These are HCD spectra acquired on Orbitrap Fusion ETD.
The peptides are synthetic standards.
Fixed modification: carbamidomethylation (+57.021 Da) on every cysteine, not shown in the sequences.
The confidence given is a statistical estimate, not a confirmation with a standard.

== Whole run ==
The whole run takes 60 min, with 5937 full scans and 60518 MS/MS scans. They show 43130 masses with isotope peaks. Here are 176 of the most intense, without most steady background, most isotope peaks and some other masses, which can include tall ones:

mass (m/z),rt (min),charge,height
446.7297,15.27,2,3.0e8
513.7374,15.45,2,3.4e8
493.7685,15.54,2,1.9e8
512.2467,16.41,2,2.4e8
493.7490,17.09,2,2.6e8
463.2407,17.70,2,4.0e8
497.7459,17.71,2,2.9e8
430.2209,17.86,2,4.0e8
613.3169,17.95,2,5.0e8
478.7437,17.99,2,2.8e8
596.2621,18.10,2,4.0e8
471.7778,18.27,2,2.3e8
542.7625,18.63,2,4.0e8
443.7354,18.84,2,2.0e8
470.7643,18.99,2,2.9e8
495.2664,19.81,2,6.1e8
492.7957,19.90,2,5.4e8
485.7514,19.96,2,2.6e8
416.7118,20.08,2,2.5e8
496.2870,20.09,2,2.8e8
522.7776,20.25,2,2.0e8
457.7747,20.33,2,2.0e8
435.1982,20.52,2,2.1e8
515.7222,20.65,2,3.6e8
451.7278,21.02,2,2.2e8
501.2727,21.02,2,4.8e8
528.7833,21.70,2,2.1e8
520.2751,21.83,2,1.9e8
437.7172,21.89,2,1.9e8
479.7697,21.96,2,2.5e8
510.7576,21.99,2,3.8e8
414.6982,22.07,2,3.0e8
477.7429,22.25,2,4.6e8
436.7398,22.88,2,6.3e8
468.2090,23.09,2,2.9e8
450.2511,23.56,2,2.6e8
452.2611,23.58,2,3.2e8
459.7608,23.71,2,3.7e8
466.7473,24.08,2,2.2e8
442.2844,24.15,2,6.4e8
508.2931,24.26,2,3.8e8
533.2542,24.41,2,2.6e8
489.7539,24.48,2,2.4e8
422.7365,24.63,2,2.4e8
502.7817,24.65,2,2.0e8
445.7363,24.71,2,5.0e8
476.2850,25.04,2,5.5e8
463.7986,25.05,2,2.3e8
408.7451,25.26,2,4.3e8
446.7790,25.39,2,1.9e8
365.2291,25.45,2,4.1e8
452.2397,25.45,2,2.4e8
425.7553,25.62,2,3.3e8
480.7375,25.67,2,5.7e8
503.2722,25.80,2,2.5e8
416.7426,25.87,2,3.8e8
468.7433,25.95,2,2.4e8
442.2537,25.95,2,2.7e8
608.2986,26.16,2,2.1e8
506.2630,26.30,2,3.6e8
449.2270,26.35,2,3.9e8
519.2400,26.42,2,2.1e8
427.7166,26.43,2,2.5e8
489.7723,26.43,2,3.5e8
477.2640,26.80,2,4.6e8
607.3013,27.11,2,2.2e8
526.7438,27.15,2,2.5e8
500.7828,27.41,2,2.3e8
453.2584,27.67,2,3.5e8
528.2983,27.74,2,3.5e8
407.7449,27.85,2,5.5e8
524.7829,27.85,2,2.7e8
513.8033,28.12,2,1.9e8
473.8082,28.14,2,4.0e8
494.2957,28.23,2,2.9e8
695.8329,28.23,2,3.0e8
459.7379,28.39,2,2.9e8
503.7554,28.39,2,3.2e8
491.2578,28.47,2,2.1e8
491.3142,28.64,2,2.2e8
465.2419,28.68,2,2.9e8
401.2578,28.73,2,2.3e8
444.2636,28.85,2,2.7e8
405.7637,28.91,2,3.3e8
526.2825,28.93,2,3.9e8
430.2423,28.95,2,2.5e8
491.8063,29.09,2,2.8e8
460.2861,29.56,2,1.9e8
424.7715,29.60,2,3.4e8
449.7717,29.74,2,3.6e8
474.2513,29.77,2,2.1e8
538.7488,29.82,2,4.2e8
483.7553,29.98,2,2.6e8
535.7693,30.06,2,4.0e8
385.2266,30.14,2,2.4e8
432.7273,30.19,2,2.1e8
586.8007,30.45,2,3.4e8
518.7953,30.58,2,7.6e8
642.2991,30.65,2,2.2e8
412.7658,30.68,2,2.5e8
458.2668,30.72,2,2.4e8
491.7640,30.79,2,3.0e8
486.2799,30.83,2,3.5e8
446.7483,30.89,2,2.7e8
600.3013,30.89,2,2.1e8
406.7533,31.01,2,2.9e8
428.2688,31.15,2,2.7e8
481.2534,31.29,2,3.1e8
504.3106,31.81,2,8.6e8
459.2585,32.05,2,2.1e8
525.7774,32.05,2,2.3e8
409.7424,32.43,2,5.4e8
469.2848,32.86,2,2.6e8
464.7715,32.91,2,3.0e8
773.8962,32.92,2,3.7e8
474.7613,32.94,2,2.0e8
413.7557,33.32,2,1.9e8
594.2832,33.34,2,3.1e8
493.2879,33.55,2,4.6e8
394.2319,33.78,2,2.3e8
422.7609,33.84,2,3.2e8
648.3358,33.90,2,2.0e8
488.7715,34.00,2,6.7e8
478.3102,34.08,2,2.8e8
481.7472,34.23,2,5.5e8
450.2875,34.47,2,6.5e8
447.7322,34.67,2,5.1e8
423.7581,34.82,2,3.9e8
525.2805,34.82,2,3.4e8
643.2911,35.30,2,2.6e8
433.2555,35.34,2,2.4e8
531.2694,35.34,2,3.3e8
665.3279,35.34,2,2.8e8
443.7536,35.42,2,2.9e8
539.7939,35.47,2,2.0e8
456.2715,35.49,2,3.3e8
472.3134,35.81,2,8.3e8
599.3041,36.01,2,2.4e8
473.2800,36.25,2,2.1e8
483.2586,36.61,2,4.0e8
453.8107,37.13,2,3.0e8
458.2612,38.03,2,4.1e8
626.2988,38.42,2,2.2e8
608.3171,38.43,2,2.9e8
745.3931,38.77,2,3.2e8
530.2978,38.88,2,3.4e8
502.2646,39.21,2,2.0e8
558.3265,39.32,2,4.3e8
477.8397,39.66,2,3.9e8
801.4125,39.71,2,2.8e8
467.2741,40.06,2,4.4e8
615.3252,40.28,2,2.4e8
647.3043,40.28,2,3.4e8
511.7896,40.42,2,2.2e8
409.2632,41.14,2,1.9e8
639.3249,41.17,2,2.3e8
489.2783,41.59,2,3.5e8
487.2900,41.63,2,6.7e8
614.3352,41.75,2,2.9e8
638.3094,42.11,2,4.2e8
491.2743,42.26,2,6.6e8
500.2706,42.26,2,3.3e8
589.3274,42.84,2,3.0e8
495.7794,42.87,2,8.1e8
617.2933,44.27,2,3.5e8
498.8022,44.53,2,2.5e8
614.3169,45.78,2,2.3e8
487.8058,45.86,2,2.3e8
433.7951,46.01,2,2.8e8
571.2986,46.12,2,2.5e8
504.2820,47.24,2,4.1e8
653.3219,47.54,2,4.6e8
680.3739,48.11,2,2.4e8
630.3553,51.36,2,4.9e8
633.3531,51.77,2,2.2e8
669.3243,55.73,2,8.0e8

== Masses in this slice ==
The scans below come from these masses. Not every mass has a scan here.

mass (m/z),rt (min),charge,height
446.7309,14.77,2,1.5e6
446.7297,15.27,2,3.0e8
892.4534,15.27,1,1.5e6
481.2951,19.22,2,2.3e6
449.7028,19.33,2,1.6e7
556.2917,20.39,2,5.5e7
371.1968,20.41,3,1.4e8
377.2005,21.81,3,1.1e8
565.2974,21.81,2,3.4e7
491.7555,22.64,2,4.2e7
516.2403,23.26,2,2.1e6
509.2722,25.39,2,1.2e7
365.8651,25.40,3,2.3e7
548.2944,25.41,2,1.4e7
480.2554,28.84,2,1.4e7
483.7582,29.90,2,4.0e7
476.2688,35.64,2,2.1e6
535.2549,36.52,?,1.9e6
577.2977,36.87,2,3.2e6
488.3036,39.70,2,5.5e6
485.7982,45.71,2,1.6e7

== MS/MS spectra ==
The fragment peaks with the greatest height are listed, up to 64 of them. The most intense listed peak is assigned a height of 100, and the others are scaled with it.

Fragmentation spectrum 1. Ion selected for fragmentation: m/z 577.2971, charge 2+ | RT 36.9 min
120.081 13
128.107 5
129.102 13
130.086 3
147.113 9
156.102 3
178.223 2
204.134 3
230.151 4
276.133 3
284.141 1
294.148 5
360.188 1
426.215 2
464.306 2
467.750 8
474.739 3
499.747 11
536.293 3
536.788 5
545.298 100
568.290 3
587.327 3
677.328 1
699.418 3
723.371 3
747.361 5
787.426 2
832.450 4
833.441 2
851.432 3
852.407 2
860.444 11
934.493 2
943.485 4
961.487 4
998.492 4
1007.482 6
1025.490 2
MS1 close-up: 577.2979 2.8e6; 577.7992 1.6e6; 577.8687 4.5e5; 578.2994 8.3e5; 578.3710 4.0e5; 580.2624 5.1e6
Best candidate: [Acetyl]-LFQRCLM[Oxidation]K, probability 90%
Assigned peaks: immonium F (120.081), a1 (128.107), y1-H2O (129.102), y1-NH3 (130.086), y1 (147.113), b1 (156.102), y2-CH4SO (230.151), y2 (294.148), y6++ (426.215), y7-CH4SO++ (467.750), y7++ (499.747), precursor-CH4SO++ (545.298), precursor-H2O++ (568.290), b4 (587.327), y5 (723.371), b5 (747.361), y6-CH4SO (787.426), a6 (832.450), y6 (851.432), b6 (860.444), y7-CH4SO (934.493), b7-CH4SO (943.485), y7 (998.492), b7 (1007.482)

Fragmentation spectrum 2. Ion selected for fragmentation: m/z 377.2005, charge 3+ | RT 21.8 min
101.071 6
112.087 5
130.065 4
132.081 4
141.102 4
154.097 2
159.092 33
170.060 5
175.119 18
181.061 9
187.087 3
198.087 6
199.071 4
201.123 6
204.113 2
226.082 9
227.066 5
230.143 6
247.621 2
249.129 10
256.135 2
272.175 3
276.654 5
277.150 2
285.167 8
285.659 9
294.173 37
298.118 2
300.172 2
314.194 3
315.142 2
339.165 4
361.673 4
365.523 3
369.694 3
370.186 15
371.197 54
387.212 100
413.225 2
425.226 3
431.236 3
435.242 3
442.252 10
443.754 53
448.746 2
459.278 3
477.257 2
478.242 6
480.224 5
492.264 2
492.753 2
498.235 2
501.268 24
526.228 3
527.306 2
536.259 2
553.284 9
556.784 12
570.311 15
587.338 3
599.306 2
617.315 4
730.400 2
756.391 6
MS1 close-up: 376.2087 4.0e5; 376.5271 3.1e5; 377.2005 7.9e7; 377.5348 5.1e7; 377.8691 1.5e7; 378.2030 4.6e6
Best candidate: QDLWQQRR, probability 99%
Assigned peaks: a1 (101.071), immonium R-NH3 (112.087), immonium W (159.092), y1 (175.119), b2-H2O (226.082), b2-NH3 (227.066), y3++ (230.143), internal LW-CO (272.175), internal QR (285.167), y4-NH3++ (285.659), y4++ (294.173), internal LW (300.172), y2-NH3 (314.194), b3-H2O (339.165), precursor-H2O+++ (371.197), y5++ (387.212), internal QQR (413.225), y6-NH3++ (435.242), y3-NH3 (442.252), y6++ (443.754), y3 (459.278), b7++ (478.242), y7-H2O++ (492.264), y7-NH3++ (492.753), y7++ (501.268), b4-NH3 (526.228), y4-NH3 (570.311), y4 (587.338), internal WQQR (599.306), y5-NH3 (756.391)

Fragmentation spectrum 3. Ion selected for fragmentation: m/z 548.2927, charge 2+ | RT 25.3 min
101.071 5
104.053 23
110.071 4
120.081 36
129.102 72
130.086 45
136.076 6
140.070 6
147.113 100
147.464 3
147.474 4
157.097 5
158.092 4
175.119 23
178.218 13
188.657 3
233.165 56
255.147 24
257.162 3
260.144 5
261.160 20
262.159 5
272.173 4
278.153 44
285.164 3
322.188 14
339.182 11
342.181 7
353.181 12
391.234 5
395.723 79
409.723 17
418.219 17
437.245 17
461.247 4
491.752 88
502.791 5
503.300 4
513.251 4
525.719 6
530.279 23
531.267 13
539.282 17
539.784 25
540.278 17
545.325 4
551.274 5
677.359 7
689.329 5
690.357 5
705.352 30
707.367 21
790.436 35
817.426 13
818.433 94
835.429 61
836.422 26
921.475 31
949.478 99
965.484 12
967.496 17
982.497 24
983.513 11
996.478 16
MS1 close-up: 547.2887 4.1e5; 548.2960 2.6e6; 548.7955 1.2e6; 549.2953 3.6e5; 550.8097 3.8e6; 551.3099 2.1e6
Best candidate: LFQRCLMK, probability 99%
Assigned peaks: immonium Q (101.071), immonium M (104.053), immonium F (120.081), y1-H2O (129.102), y1-NH3 (130.086), y1 (147.113), a2 (233.165), y2-H2O (260.144), b2 (261.160), y2 (278.153), b5++ (353.181), y3 (391.234), b6++ (409.723), y6++ (418.219), y7++ (491.752), precursor-H2O++ (539.282), precursor-NH3++ (539.784), b4 (545.325), y4 (551.274), a5 (677.359), b5 (705.352), y5 (707.367), a6 (790.436), b6 (818.433), y6 (835.429), a7 (921.475), b7 (949.478), y7-NH3 (965.484), y7 (982.497)

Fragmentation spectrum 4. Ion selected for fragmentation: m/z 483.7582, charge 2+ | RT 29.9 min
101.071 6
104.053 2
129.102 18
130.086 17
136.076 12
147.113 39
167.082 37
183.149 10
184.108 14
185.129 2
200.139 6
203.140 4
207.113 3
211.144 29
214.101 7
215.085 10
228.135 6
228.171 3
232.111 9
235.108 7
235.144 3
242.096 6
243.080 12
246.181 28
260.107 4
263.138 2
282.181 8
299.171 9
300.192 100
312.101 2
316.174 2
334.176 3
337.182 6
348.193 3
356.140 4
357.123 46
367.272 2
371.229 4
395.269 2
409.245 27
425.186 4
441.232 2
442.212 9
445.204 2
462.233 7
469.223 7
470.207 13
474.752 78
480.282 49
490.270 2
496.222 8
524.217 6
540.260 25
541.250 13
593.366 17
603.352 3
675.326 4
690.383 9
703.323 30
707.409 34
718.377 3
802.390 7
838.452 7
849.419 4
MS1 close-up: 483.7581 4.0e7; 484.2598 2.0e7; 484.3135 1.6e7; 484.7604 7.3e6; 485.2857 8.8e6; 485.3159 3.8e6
Best candidate: QMNLAYVK, probability 99%
Assigned peaks: a1 (101.071), immonium M (104.053), y1-H2O (129.102), y1-NH3 (130.086), immonium Y (136.076), y1 (147.113), internal LA (185.129), internal NL-CO (200.139), internal AY-CO (207.113), internal NL (228.135), y2-H2O (228.171), a2 (232.111), internal AY (235.108), internal YV-CO (235.144), b2-H2O (242.096), b2-NH3 (243.080), y2 (246.181), b2 (260.107), internal YV (263.138), internal NLA (299.171), internal AYV (334.176), internal LAY (348.193), b3-H2O (356.140), b3-NH3 (357.123), y3 (409.245), internal NLAY (462.233), b4-H2O (469.223), b4-NH3 (470.207), precursor-H2O++ (474.752), y4 (480.282), b5-H2O (540.260), b5-NH3 (541.250), y5 (593.366), y6-NH3 (690.383), b6-H2O (703.323), y6 (707.409), b7-H2O (802.390), y7 (838.452)

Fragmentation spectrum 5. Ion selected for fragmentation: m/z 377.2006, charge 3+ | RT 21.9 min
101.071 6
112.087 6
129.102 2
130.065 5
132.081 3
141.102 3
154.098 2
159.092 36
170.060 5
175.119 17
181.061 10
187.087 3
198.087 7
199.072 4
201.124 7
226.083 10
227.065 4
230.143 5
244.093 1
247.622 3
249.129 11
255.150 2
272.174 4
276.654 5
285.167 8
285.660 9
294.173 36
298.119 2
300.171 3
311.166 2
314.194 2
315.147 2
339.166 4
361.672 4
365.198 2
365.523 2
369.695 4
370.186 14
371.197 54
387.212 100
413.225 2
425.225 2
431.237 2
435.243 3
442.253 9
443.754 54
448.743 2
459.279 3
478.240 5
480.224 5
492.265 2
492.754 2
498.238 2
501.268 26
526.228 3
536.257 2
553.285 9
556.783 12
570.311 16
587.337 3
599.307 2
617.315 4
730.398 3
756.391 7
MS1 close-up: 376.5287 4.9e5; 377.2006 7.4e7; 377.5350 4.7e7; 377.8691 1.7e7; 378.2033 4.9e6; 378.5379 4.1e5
The same precursor as scan 2 and at about the same time. Shared peaks include that scan's y1, y3, y3++, y4, y4++, y5++, y6++ and y7++.
Best candidate: QDLWQQRR, probability 99%
Assigned peaks: a1 (101.071), immonium R-NH3 (112.087), immonium W (159.092), y1 (175.119), b2-H2O (226.083), b2-NH3 (227.065), y3++ (230.143), b2 (244.093), internal LW-CO (272.174), internal QR (285.167), y4-NH3++ (285.660), y4++ (294.173), internal LW (300.171), y2-NH3 (314.194), internal WQ (315.147), b3-H2O (339.166), precursor-H2O+++ (371.197), y5++ (387.212), internal QQR (413.225), y6-NH3++ (435.243), y3-NH3 (442.253), y6++ (443.754), y3 (459.279), b7++ (478.240), y7-H2O++ (492.265), y7-NH3++ (492.754), y7++ (501.268), b4-NH3 (526.228), y4-NH3 (570.311), y4 (587.337), internal WQQR (599.307), y5-NH3 (756.391)

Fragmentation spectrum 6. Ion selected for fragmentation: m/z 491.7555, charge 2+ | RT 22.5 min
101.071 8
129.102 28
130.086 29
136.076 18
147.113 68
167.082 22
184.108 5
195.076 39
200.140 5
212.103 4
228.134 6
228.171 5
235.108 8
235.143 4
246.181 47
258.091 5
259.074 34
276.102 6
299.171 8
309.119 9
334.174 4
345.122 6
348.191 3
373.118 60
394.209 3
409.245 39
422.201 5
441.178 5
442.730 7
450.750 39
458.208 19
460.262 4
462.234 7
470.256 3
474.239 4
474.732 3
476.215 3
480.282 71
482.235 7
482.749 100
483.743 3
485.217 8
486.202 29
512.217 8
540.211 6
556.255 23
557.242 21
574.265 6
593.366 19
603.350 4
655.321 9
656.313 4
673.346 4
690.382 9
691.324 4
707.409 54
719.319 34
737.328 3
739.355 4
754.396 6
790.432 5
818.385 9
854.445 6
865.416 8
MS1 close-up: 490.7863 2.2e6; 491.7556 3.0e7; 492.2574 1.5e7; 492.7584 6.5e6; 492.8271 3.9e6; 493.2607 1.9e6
Relative to scan 4, the neutral mass is about 15.99 Da heavier. Shared peaks include scan 4's y1, y2, y3, y4, y5 and y6. Shifted by that mass: scan 4's b2 to 276.102, y7 to 854.445.
Best candidate: QM[Oxidation]NLAYVK, probability 99%
Assigned peaks: a1 (101.071), y1-H2O (129.102), y1-NH3 (130.086), immonium Y (136.076), y1 (147.113), internal NL-CO (200.140), b2-CH4SO (212.103), internal NL (228.134), y2-H2O (228.171), internal AY (235.108), y2 (246.181), b2-H2O (258.091), b2-NH3 (259.074), b2 (276.102), internal NLA (299.171), internal AYV (334.174), internal LAY (348.191), b3-NH3 (373.118), y3 (409.245), internal NLAY (462.234), y4 (480.282), precursor-H2O++ (482.749), b4-H2O (485.217), b4-NH3 (486.202), b5-H2O (556.255), b5-NH3 (557.242), b5 (574.265), y5 (593.366), y6-NH3 (690.382), y6 (707.409), b6-H2O (719.319), b6 (737.328), b7-H2O (818.385), y7 (854.445)

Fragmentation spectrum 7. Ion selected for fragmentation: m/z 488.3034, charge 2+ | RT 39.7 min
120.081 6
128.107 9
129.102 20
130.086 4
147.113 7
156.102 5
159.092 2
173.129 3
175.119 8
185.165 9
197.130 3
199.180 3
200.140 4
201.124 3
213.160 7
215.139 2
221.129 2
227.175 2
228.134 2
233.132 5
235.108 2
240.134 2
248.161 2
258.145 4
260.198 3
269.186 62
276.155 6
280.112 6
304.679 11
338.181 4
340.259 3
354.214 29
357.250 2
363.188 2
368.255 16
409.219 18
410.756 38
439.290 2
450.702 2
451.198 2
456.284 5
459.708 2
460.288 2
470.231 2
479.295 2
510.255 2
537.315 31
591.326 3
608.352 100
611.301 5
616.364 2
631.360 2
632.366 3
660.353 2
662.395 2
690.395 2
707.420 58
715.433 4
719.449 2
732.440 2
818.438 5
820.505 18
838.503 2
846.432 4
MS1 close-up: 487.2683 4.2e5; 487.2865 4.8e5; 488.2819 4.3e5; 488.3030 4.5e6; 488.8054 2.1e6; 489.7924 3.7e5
Best candidate: [Acetyl]-LLVAKAYR, probability 85% / none of these, probability 15%
Assigned peaks: a1 (128.107), b1 (156.102), y1 (175.119), internal LV-CO (185.165), internal AK (200.140), internal LV (213.160), internal AY (235.108), b2 (269.186), y5++ (304.679), y2 (338.181), a3 (340.259), y6++ (354.214), b3 (368.255), y3 (409.219), y7++ (410.756), b4 (439.290), precursor-H2O++ (479.295), y4 (537.315), y5-NH3 (591.326), y5 (608.352), y6-NH3 (690.395), y6 (707.420), y7 (820.505)

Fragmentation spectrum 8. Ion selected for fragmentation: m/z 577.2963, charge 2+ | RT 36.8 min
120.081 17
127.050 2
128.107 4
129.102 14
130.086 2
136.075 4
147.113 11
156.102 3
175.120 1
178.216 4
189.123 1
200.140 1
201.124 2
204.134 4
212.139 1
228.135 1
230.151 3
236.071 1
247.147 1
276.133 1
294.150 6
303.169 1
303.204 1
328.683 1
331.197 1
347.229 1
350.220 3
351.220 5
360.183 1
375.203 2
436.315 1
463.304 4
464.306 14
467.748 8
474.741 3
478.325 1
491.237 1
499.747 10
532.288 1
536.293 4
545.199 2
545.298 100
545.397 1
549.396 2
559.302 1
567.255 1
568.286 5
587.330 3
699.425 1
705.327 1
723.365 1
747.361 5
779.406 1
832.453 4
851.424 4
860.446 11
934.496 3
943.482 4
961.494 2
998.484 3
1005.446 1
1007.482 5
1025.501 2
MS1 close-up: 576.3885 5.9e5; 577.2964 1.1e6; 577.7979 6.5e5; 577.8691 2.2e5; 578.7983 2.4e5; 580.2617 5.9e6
The same precursor as scan 1 and at about the same time. The peaks in common include scan 1's b6, b7, y1, y2, y5, y6, y7 and y7++.
Best candidate: [Acetyl]-LFQRCLM[Oxidation]K, probability 90%
Assigned peaks: immonium F (120.081), a1 (128.107), y1-H2O (129.102), y1-NH3 (130.086), y1 (147.113), b1 (156.102), y2-CH4SO (230.151), y2 (294.150), b2 (303.169), y7-CH4SO++ (467.748), y7-NH3++ (491.237), y7++ (499.747), precursor-CH4SO++ (545.298), precursor-H2O++ (568.286), b4 (587.330), y5 (723.365), b5 (747.361), a6 (832.453), y6 (851.424), b6 (860.446), y7-CH4SO (934.496), b7-CH4SO (943.482), y7 (998.484), b7 (1007.482)

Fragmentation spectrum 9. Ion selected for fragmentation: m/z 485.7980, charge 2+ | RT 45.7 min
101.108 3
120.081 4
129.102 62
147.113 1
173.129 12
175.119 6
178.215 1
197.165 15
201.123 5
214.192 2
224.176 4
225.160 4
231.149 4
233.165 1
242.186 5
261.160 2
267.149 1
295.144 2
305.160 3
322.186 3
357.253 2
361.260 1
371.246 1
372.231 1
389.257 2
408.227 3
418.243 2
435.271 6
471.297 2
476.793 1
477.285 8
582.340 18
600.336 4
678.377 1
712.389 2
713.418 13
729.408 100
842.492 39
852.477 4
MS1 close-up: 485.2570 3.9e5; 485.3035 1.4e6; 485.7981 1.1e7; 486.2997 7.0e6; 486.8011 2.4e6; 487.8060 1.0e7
Best candidate: KIFFLFR, probability 99%
Assigned peaks: a1 (101.108), immonium F (120.081), y1 (175.119), a2 (214.192), b2-H2O (224.176), b2-NH3 (225.160), internal IF-CO (233.165), b2 (242.186), internal IF (261.160), internal FF-CO (267.149), internal FF (295.144), y2-NH3 (305.160), y2 (322.186), a3 (361.260), b3-H2O (371.246), b3-NH3 (372.231), b3 (389.257), internal IFF (408.227), y3-NH3 (418.243), y3 (435.271), precursor-H2O++ (476.793), precursor-NH3++ (477.285), y4 (582.340), y5-NH3 (712.389), y5 (729.408), y6 (842.492)

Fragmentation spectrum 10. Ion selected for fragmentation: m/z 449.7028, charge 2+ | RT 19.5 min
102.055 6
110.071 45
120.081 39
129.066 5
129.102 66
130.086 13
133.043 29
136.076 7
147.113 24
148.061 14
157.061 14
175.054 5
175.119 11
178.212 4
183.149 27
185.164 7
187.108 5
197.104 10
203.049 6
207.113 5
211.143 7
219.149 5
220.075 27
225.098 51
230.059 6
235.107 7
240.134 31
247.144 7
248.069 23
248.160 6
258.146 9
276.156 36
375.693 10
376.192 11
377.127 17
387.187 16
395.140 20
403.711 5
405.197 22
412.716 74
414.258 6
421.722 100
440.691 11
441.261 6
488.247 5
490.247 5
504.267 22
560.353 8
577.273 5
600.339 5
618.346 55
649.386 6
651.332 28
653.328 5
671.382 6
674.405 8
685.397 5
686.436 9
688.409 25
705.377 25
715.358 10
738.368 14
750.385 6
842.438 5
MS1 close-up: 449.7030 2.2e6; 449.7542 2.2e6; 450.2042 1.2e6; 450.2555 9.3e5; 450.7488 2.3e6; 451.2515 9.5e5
Best candidate: CSFVEKE, probability 99%
Assigned peaks: immonium E (102.055), immonium F (120.081), a1 (133.043), y1 (148.061), a2 (220.075), b2-H2O (230.059), b2 (248.069), y2-H2O (258.146), y2 (276.156), b3-H2O (377.127), y3-H2O (387.187), b3 (395.140), y3 (405.197), y4 (504.267), y5 (651.332), y6 (738.368)

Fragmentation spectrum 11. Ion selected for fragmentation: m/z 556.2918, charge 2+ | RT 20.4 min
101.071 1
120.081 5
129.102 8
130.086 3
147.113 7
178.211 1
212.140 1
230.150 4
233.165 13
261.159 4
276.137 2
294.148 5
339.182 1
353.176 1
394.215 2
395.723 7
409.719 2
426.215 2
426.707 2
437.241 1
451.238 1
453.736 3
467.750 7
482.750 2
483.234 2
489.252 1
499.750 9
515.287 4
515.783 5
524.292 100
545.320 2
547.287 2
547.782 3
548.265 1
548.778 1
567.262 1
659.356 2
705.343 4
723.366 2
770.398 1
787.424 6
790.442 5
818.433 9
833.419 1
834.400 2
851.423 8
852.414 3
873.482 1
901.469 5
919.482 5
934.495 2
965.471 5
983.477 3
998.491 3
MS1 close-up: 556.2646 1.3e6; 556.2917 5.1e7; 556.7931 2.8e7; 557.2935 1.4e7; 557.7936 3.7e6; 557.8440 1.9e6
Against scan 3, this peptide measures about 16.00 Da heavier. Shared peaks include scan 3's b2, b4, b5, b5++, b6, b6++ and y1. Moved by the same mass: that scan's b7 to 965.471, y2 to 294.148, y4 to 567.262, y5 to 723.366, y6 to 851.423.
Best candidate: LFQRCLM[Oxidation]K, probability 99%
Assigned peaks: immonium Q (101.071), immonium F (120.081), y1-H2O (129.102), y1-NH3 (130.086), y1 (147.113), y2-CH4SO (230.150), a2 (233.165), b2 (261.159), y2-H2O (276.137), y2 (294.148), b5++ (353.176), y6-CH4SO++ (394.215), b6++ (409.719), y6++ (426.215), y7-CH4SO++ (467.750), b7++ (483.234), y7++ (499.750), precursor-CH4SO++ (524.292), b4 (545.320), precursor-H2O++ (547.287), precursor-NH3++ (547.782), y4 (567.262), b5 (705.343), y5 (723.366), y6-CH4SO (787.424), a6 (790.442), b6 (818.433), y6-NH3 (834.400), y6 (851.423), b7-CH4SO (901.469), y7-CH4SO (934.495), b7 (965.471), y7 (998.491)

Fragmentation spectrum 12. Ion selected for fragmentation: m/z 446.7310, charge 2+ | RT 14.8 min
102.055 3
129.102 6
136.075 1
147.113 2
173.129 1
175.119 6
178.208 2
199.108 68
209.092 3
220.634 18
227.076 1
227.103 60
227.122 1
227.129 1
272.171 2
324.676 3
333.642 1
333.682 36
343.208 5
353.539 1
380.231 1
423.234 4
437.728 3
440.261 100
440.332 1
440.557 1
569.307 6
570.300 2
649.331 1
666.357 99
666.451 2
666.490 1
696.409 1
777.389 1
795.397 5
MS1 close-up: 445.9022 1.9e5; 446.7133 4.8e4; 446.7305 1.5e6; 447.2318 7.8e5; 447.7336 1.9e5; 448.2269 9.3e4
Best candidate: PEPEPPAR, probability 99%
Assigned peaks: immonium E (102.055), y1 (175.119), a2 (199.108), b2-H2O (209.092), y4++ (220.634), b2 (227.103), y6-H2O++ (324.676), y6++ (333.682), y3 (343.208), y4-NH3 (423.234), precursor-H2O++ (437.728), y4 (440.261), y5 (569.307), y6-NH3 (649.331), y6 (666.357), y7-H2O (777.389), y7 (795.397)

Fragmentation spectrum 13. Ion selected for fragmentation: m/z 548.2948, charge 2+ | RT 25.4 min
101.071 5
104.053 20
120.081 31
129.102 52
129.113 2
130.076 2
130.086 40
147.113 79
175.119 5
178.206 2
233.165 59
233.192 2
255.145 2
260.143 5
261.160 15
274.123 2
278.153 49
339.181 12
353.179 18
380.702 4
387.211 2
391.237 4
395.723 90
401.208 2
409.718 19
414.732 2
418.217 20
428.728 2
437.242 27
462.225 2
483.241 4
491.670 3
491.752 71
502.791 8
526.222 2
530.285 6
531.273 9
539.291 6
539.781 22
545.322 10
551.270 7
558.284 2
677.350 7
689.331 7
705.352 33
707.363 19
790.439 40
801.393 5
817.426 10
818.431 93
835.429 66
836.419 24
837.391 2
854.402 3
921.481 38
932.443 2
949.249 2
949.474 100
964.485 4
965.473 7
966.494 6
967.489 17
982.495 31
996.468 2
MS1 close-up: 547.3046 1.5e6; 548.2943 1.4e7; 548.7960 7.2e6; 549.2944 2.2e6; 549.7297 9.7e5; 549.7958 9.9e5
The same precursor as scan 3 and at about the same time. Recurring here: that scan's y2, y3, y4, y5, y6, y6++, y7 and y7++.
Best candidate: LFQRCLMK, probability 99%
Assigned peaks: immonium Q (101.071), immonium M (104.053), immonium F (120.081), y1-H2O (129.102), immonium R (129.113), y1-NH3 (130.086), y1 (147.113), a2 (233.165), y2-H2O (260.143), b2 (261.160), internal CL (274.123), y2 (278.153), b5++ (353.179), y3 (391.237), b6-NH3++ (401.208), b6++ (409.718), y6++ (418.217), y7-NH3++ (483.241), y7++ (491.752), precursor-H2O++ (539.291), precursor-NH3++ (539.781), b4 (545.322), y4 (551.270), internal QRCL (558.284), b5 (705.352), y5 (707.363), a6 (790.439), b6 (818.431), y6 (835.429), a7 (921.481), b7-NH3 (932.443), b7 (949.474), y7-NH3 (965.473), y7 (982.495)

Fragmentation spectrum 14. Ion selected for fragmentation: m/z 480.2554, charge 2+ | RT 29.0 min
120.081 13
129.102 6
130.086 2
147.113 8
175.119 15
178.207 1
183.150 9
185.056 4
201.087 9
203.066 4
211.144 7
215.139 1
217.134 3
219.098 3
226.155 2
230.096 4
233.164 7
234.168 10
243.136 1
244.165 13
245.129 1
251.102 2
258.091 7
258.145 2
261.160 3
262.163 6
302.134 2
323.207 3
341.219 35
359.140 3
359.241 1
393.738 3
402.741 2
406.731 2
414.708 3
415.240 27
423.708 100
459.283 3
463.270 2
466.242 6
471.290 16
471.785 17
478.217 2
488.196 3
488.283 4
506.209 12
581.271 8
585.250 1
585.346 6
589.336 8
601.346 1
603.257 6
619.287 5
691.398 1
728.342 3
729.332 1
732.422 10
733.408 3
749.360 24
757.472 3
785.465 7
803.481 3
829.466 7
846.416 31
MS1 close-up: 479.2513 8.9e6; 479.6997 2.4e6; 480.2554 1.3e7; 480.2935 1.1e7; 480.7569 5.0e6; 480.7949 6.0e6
Best candidate: IPCTFPPK, probability 99%
Assigned peaks: immonium F (120.081), y1-H2O (129.102), y1-NH3 (130.086), y1 (147.113), a2 (183.150), b2 (211.144), internal FP-CO (217.134), y2-H2O (226.155), internal PC-CO (230.096), y2 (244.165), internal FP (245.129), internal PC (258.091), y3-H2O (323.207), y3 (341.219), internal PCT (359.140), y7-H2O++ (414.708), y7++ (423.708), y4 (488.283), internal PCTF (506.209), y5 (589.336), internal PCTFP (603.257), b5 (619.287), y6 (749.360), y7 (846.416)

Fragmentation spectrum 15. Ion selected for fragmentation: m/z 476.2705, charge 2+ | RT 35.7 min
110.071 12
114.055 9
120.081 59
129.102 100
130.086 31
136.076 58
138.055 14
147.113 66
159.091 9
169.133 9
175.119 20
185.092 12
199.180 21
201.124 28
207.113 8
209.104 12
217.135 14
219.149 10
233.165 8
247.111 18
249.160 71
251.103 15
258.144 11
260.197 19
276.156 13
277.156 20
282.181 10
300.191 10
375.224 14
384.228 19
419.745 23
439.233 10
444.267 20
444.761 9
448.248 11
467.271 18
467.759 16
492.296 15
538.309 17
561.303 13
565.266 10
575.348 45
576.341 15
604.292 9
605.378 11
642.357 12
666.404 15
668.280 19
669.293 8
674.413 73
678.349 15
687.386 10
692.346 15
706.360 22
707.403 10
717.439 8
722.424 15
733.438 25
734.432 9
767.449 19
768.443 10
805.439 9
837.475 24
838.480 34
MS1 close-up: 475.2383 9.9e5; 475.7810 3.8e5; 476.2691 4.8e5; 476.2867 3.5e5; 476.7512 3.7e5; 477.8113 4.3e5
Best candidate: [Acetyl]-AATKFMLK, probability 80% / none of these, probability 20%
Assigned peaks: b1 (114.055), immonium F (120.081), y1-H2O (129.102), y1-NH3 (130.086), y1 (147.113), b2 (185.092), a3 (258.144), y2 (260.197), y6-H2O++ (375.224), y6++ (384.228), y7++ (419.745), precursor-H2O++ (467.271), precursor-NH3++ (467.759), y4 (538.309), b5 (561.303), y5 (666.404), b6 (692.346), y6 (767.449), b7 (805.439), y7 (838.480)

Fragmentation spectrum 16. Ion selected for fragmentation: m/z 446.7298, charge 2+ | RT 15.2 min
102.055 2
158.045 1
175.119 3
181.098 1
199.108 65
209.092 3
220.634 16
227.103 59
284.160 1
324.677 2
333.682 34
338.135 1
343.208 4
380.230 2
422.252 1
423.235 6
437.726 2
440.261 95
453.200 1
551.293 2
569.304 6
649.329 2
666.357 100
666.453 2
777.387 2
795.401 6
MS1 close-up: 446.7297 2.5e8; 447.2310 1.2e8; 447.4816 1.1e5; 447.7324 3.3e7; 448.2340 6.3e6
Same precursor as scan 12 and at about the same time. Recurring here: scan 12's y1, y3, y4, y4++, y5, y6, y6++ and y7.
Best candidate: PEPEPPAR, probability 99%
Assigned peaks: immonium E (102.055), y1 (175.119), a2 (199.108), b2-H2O (209.092), y4++ (220.634), b2 (227.103), y6-H2O++ (324.677), y6++ (333.682), y3 (343.208), y4-H2O (422.252), y4-NH3 (423.235), precursor-H2O++ (437.726), y4 (440.261), b4 (453.200), y5-H2O (551.293), y5 (569.304), y6-NH3 (649.329), y6 (666.357), y7-H2O (777.387), y7 (795.401)

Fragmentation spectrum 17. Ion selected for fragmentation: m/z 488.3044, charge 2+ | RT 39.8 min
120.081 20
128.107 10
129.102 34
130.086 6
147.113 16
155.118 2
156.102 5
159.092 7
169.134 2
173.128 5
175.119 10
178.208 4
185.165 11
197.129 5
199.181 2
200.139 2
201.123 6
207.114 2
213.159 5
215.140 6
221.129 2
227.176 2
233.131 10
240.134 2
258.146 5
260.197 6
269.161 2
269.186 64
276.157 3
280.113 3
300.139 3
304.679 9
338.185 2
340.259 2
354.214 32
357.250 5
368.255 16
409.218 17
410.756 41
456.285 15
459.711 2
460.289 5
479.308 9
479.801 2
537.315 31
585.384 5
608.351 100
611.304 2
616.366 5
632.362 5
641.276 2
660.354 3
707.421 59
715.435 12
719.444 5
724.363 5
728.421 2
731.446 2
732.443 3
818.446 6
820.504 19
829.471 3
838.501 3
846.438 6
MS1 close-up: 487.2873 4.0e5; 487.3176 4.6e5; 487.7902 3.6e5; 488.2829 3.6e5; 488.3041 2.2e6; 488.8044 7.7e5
Same precursor as scan 7 and at about the same time. Shared peaks include that scan's y3, y4, y5, y5++, y6, y6++, y7 and y7++.
Best candidate: [Acetyl]-LLVAKAYR, probability 85% / none of these, probability 15%
Assigned peaks: a1 (128.107), b1 (156.102), y1 (175.119), internal LV-CO (185.165), internal AK (200.139), internal LV (213.159), y4++ (269.161), b2 (269.186), y5++ (304.679), y2 (338.185), a3 (340.259), y6++ (354.214), b3 (368.255), y3 (409.218), y7++ (410.756), y4 (537.315), y5 (608.351), y6 (707.421), y7 (820.504)

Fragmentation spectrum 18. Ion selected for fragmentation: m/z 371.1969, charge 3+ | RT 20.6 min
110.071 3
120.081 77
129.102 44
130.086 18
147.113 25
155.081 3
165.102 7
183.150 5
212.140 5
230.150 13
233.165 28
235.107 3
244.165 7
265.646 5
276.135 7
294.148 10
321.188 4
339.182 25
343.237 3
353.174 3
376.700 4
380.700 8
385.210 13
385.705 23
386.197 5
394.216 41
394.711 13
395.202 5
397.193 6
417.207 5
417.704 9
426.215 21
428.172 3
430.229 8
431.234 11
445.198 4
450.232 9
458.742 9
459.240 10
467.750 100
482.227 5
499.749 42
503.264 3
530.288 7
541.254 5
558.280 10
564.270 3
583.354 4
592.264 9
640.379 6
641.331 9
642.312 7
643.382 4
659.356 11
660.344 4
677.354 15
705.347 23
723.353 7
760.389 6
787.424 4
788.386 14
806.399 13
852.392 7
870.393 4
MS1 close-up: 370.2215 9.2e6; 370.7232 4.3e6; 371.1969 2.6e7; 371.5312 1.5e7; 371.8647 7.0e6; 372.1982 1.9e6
Same neutral mass as scan 11, in a different charge state and at about the same time. The peaks in common include scan 11's b5, b5++, y1, y2, y5, y6++ and y7++.
Best candidate: LFQRCLM[Oxidation]K, probability 99%
Assigned peaks: immonium F (120.081), y1-H2O (129.102), y1-NH3 (130.086), y1 (147.113), y2-CH4SO (230.150), a2 (233.165), y2-H2O (276.135), y2 (294.148), b5++ (353.174), y6-CH4SO++ (394.216), y6-NH3++ (417.704), y6++ (426.215), internal QRC (445.198), y7-CH4SO++ (467.750), y7++ (499.749), y4-CH4SO (503.264), internal QRCL (558.280), internal FQRC (592.264), a5 (677.354), b5 (705.347), y5 (723.353), y6-CH4SO (787.424)

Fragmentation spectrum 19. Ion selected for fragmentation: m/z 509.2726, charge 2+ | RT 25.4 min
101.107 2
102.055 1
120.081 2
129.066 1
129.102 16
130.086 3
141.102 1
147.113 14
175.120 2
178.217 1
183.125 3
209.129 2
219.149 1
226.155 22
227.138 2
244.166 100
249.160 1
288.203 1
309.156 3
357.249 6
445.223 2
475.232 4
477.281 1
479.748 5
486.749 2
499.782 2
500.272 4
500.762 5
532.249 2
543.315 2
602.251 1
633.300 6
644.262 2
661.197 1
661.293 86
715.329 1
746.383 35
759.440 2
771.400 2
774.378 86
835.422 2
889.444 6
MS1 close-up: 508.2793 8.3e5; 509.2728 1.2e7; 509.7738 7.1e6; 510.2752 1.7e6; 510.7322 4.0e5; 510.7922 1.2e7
Best candidate: [Delta:H(2)C(2)]-RYEGEIPK, probability 90%
Assigned peaks: immonium K (101.107), immonium E (102.055), y1-H2O (129.102), y1-NH3 (130.086), y1 (147.113), b1 (183.125), y2-H2O (226.155), y2-NH3 (227.138), y2 (244.166), y3 (357.249), b3 (475.232), precursor-H2O++ (500.272), precursor-NH3++ (500.762), b4 (532.249), y5 (543.315), a5 (633.300), b5-NH3 (644.262), b5 (661.293), a6 (746.383), b6 (774.378), y7 (835.422)

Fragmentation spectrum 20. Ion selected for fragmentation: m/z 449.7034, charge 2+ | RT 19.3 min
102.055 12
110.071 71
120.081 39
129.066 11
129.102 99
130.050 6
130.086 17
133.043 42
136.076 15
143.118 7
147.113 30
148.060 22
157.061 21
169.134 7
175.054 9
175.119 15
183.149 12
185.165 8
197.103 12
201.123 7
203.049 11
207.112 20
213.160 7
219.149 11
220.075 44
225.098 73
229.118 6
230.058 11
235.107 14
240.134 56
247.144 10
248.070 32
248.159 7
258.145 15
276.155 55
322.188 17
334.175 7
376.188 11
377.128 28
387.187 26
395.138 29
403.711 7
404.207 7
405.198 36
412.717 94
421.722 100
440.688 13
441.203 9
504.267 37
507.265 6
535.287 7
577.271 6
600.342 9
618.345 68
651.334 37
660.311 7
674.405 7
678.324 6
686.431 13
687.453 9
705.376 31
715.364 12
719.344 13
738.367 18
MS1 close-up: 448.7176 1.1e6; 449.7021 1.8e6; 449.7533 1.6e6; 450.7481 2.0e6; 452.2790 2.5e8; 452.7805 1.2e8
Same precursor as scan 10 and at about the same time. The peaks in common include that scan's b2, b3, y1, y2, y3, y4, y5 and y6.
Best candidate: CSFVEKE, probability 99%
Assigned peaks: immonium E (102.055), immonium F (120.081), y1-H2O (130.050), a1 (133.043), y1 (148.060), a2 (220.075), b2-H2O (230.058), b2 (248.070), y2-H2O (258.145), y2 (276.155), internal SFV (334.175), internal FVE (376.188), b3-H2O (377.128), y3-H2O (387.187), b3 (395.138), y3 (405.198), y4 (504.267), y5 (651.334), y6 (738.367)

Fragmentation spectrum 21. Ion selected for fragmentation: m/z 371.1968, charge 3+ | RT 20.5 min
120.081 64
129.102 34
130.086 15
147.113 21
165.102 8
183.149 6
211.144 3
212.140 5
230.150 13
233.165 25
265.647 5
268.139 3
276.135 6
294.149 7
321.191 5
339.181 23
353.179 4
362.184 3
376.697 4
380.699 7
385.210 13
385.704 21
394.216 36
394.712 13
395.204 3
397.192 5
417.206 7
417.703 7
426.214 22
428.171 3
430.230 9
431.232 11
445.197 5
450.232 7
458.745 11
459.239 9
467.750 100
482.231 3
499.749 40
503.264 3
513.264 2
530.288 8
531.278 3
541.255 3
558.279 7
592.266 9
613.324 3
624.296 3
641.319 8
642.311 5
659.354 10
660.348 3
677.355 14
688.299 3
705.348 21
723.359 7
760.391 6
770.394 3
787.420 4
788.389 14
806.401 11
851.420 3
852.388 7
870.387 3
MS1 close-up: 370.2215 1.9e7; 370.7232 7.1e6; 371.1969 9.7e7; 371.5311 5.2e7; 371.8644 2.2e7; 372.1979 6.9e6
Same precursor as scan 18 and at about the same time. Recurring here: that scan's b5, b5++, y1, y2, y5, y6++ and y7++.
Best candidate: LFQRCLM[Oxidation]K, probability 99%
Assigned peaks: immonium F (120.081), y1-H2O (129.102), y1-NH3 (130.086), y1 (147.113), y2-CH4SO (230.150), a2 (233.165), y2-H2O (276.135), y2 (294.149), b5++ (353.179), y5++ (362.184), y6-CH4SO++ (394.216), y6-NH3++ (417.703), y6++ (426.214), internal QRC (445.197), y7-CH4SO++ (467.750), y7++ (499.749), y4-CH4SO (503.264), internal QRCL (558.279), internal FQRC (592.266), a5 (677.355), b5 (705.348), y5 (723.359), y6-CH4SO (787.420), y6 (851.420)

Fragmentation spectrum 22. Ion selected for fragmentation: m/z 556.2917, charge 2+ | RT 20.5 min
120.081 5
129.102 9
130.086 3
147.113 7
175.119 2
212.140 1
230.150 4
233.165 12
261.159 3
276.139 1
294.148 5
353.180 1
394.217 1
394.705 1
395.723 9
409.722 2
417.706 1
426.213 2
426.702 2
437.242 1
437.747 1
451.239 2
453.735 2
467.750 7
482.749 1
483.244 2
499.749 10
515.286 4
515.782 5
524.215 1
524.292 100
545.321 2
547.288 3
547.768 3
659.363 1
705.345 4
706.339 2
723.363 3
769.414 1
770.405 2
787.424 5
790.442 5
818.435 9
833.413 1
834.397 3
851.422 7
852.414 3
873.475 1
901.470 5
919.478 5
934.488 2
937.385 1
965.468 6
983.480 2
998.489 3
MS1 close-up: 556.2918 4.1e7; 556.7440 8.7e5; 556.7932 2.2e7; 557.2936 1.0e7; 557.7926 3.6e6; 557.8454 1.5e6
Same neutral mass as scan 18, at another charge and at about the same time. The peaks in common include scan 18's b5, b5++, y1, y2, y5, y6++ and y7++.
Best candidate: LFQRCLM[Oxidation]K, probability 99%
Assigned peaks: immonium F (120.081), y1-H2O (129.102), y1-NH3 (130.086), y1 (147.113), y2-CH4SO (230.150), a2 (233.165), b2 (261.159), y2-H2O (276.139), y2 (294.148), b5++ (353.180), y6-CH4SO++ (394.217), b6++ (409.722), y6-NH3++ (417.706), y6++ (426.213), y7-CH4SO++ (467.750), b7++ (483.244), y7++ (499.749), precursor-CH4SO++ (524.292), b4 (545.321), precursor-H2O++ (547.288), y5-CH4SO (659.363), b5 (705.345), y5-NH3 (706.339), y5 (723.363), y6-CH4SO (787.424), a6 (790.442), b6 (818.435), y6-NH3 (834.397), y6 (851.422), b7-CH4SO (901.470), y7-CH4SO (934.488), b7 (965.468), y7 (998.489)

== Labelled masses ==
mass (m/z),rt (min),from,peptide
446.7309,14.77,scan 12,PEPEPPAR
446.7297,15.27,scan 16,PEPEPPAR
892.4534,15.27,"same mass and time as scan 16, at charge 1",PEPEPPAR
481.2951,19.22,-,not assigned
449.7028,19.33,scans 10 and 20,CSFVEKE
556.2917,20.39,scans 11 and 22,LFQRCLM[Oxidation]K
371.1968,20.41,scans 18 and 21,LFQRCLM[Oxidation]K
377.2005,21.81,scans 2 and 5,QDLWQQRR
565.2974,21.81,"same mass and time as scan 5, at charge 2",QDLWQQRR
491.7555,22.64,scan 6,QM[Oxidation]NLAYVK
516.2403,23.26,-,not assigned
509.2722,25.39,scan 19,[Delta:H(2)C(2)]-RYEGEIPK
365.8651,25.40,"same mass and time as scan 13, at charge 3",LFQRCLMK
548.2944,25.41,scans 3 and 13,LFQRCLMK
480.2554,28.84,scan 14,IPCTFPPK
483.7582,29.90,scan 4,QMNLAYVK
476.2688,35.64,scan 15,[Acetyl]-AATKFMLK (uncertain)
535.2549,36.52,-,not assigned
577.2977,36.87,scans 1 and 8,[Acetyl]-LFQRCLM[Oxidation]K
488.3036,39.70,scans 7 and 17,[Acetyl]-LLVAKAYR
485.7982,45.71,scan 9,KIFFLFR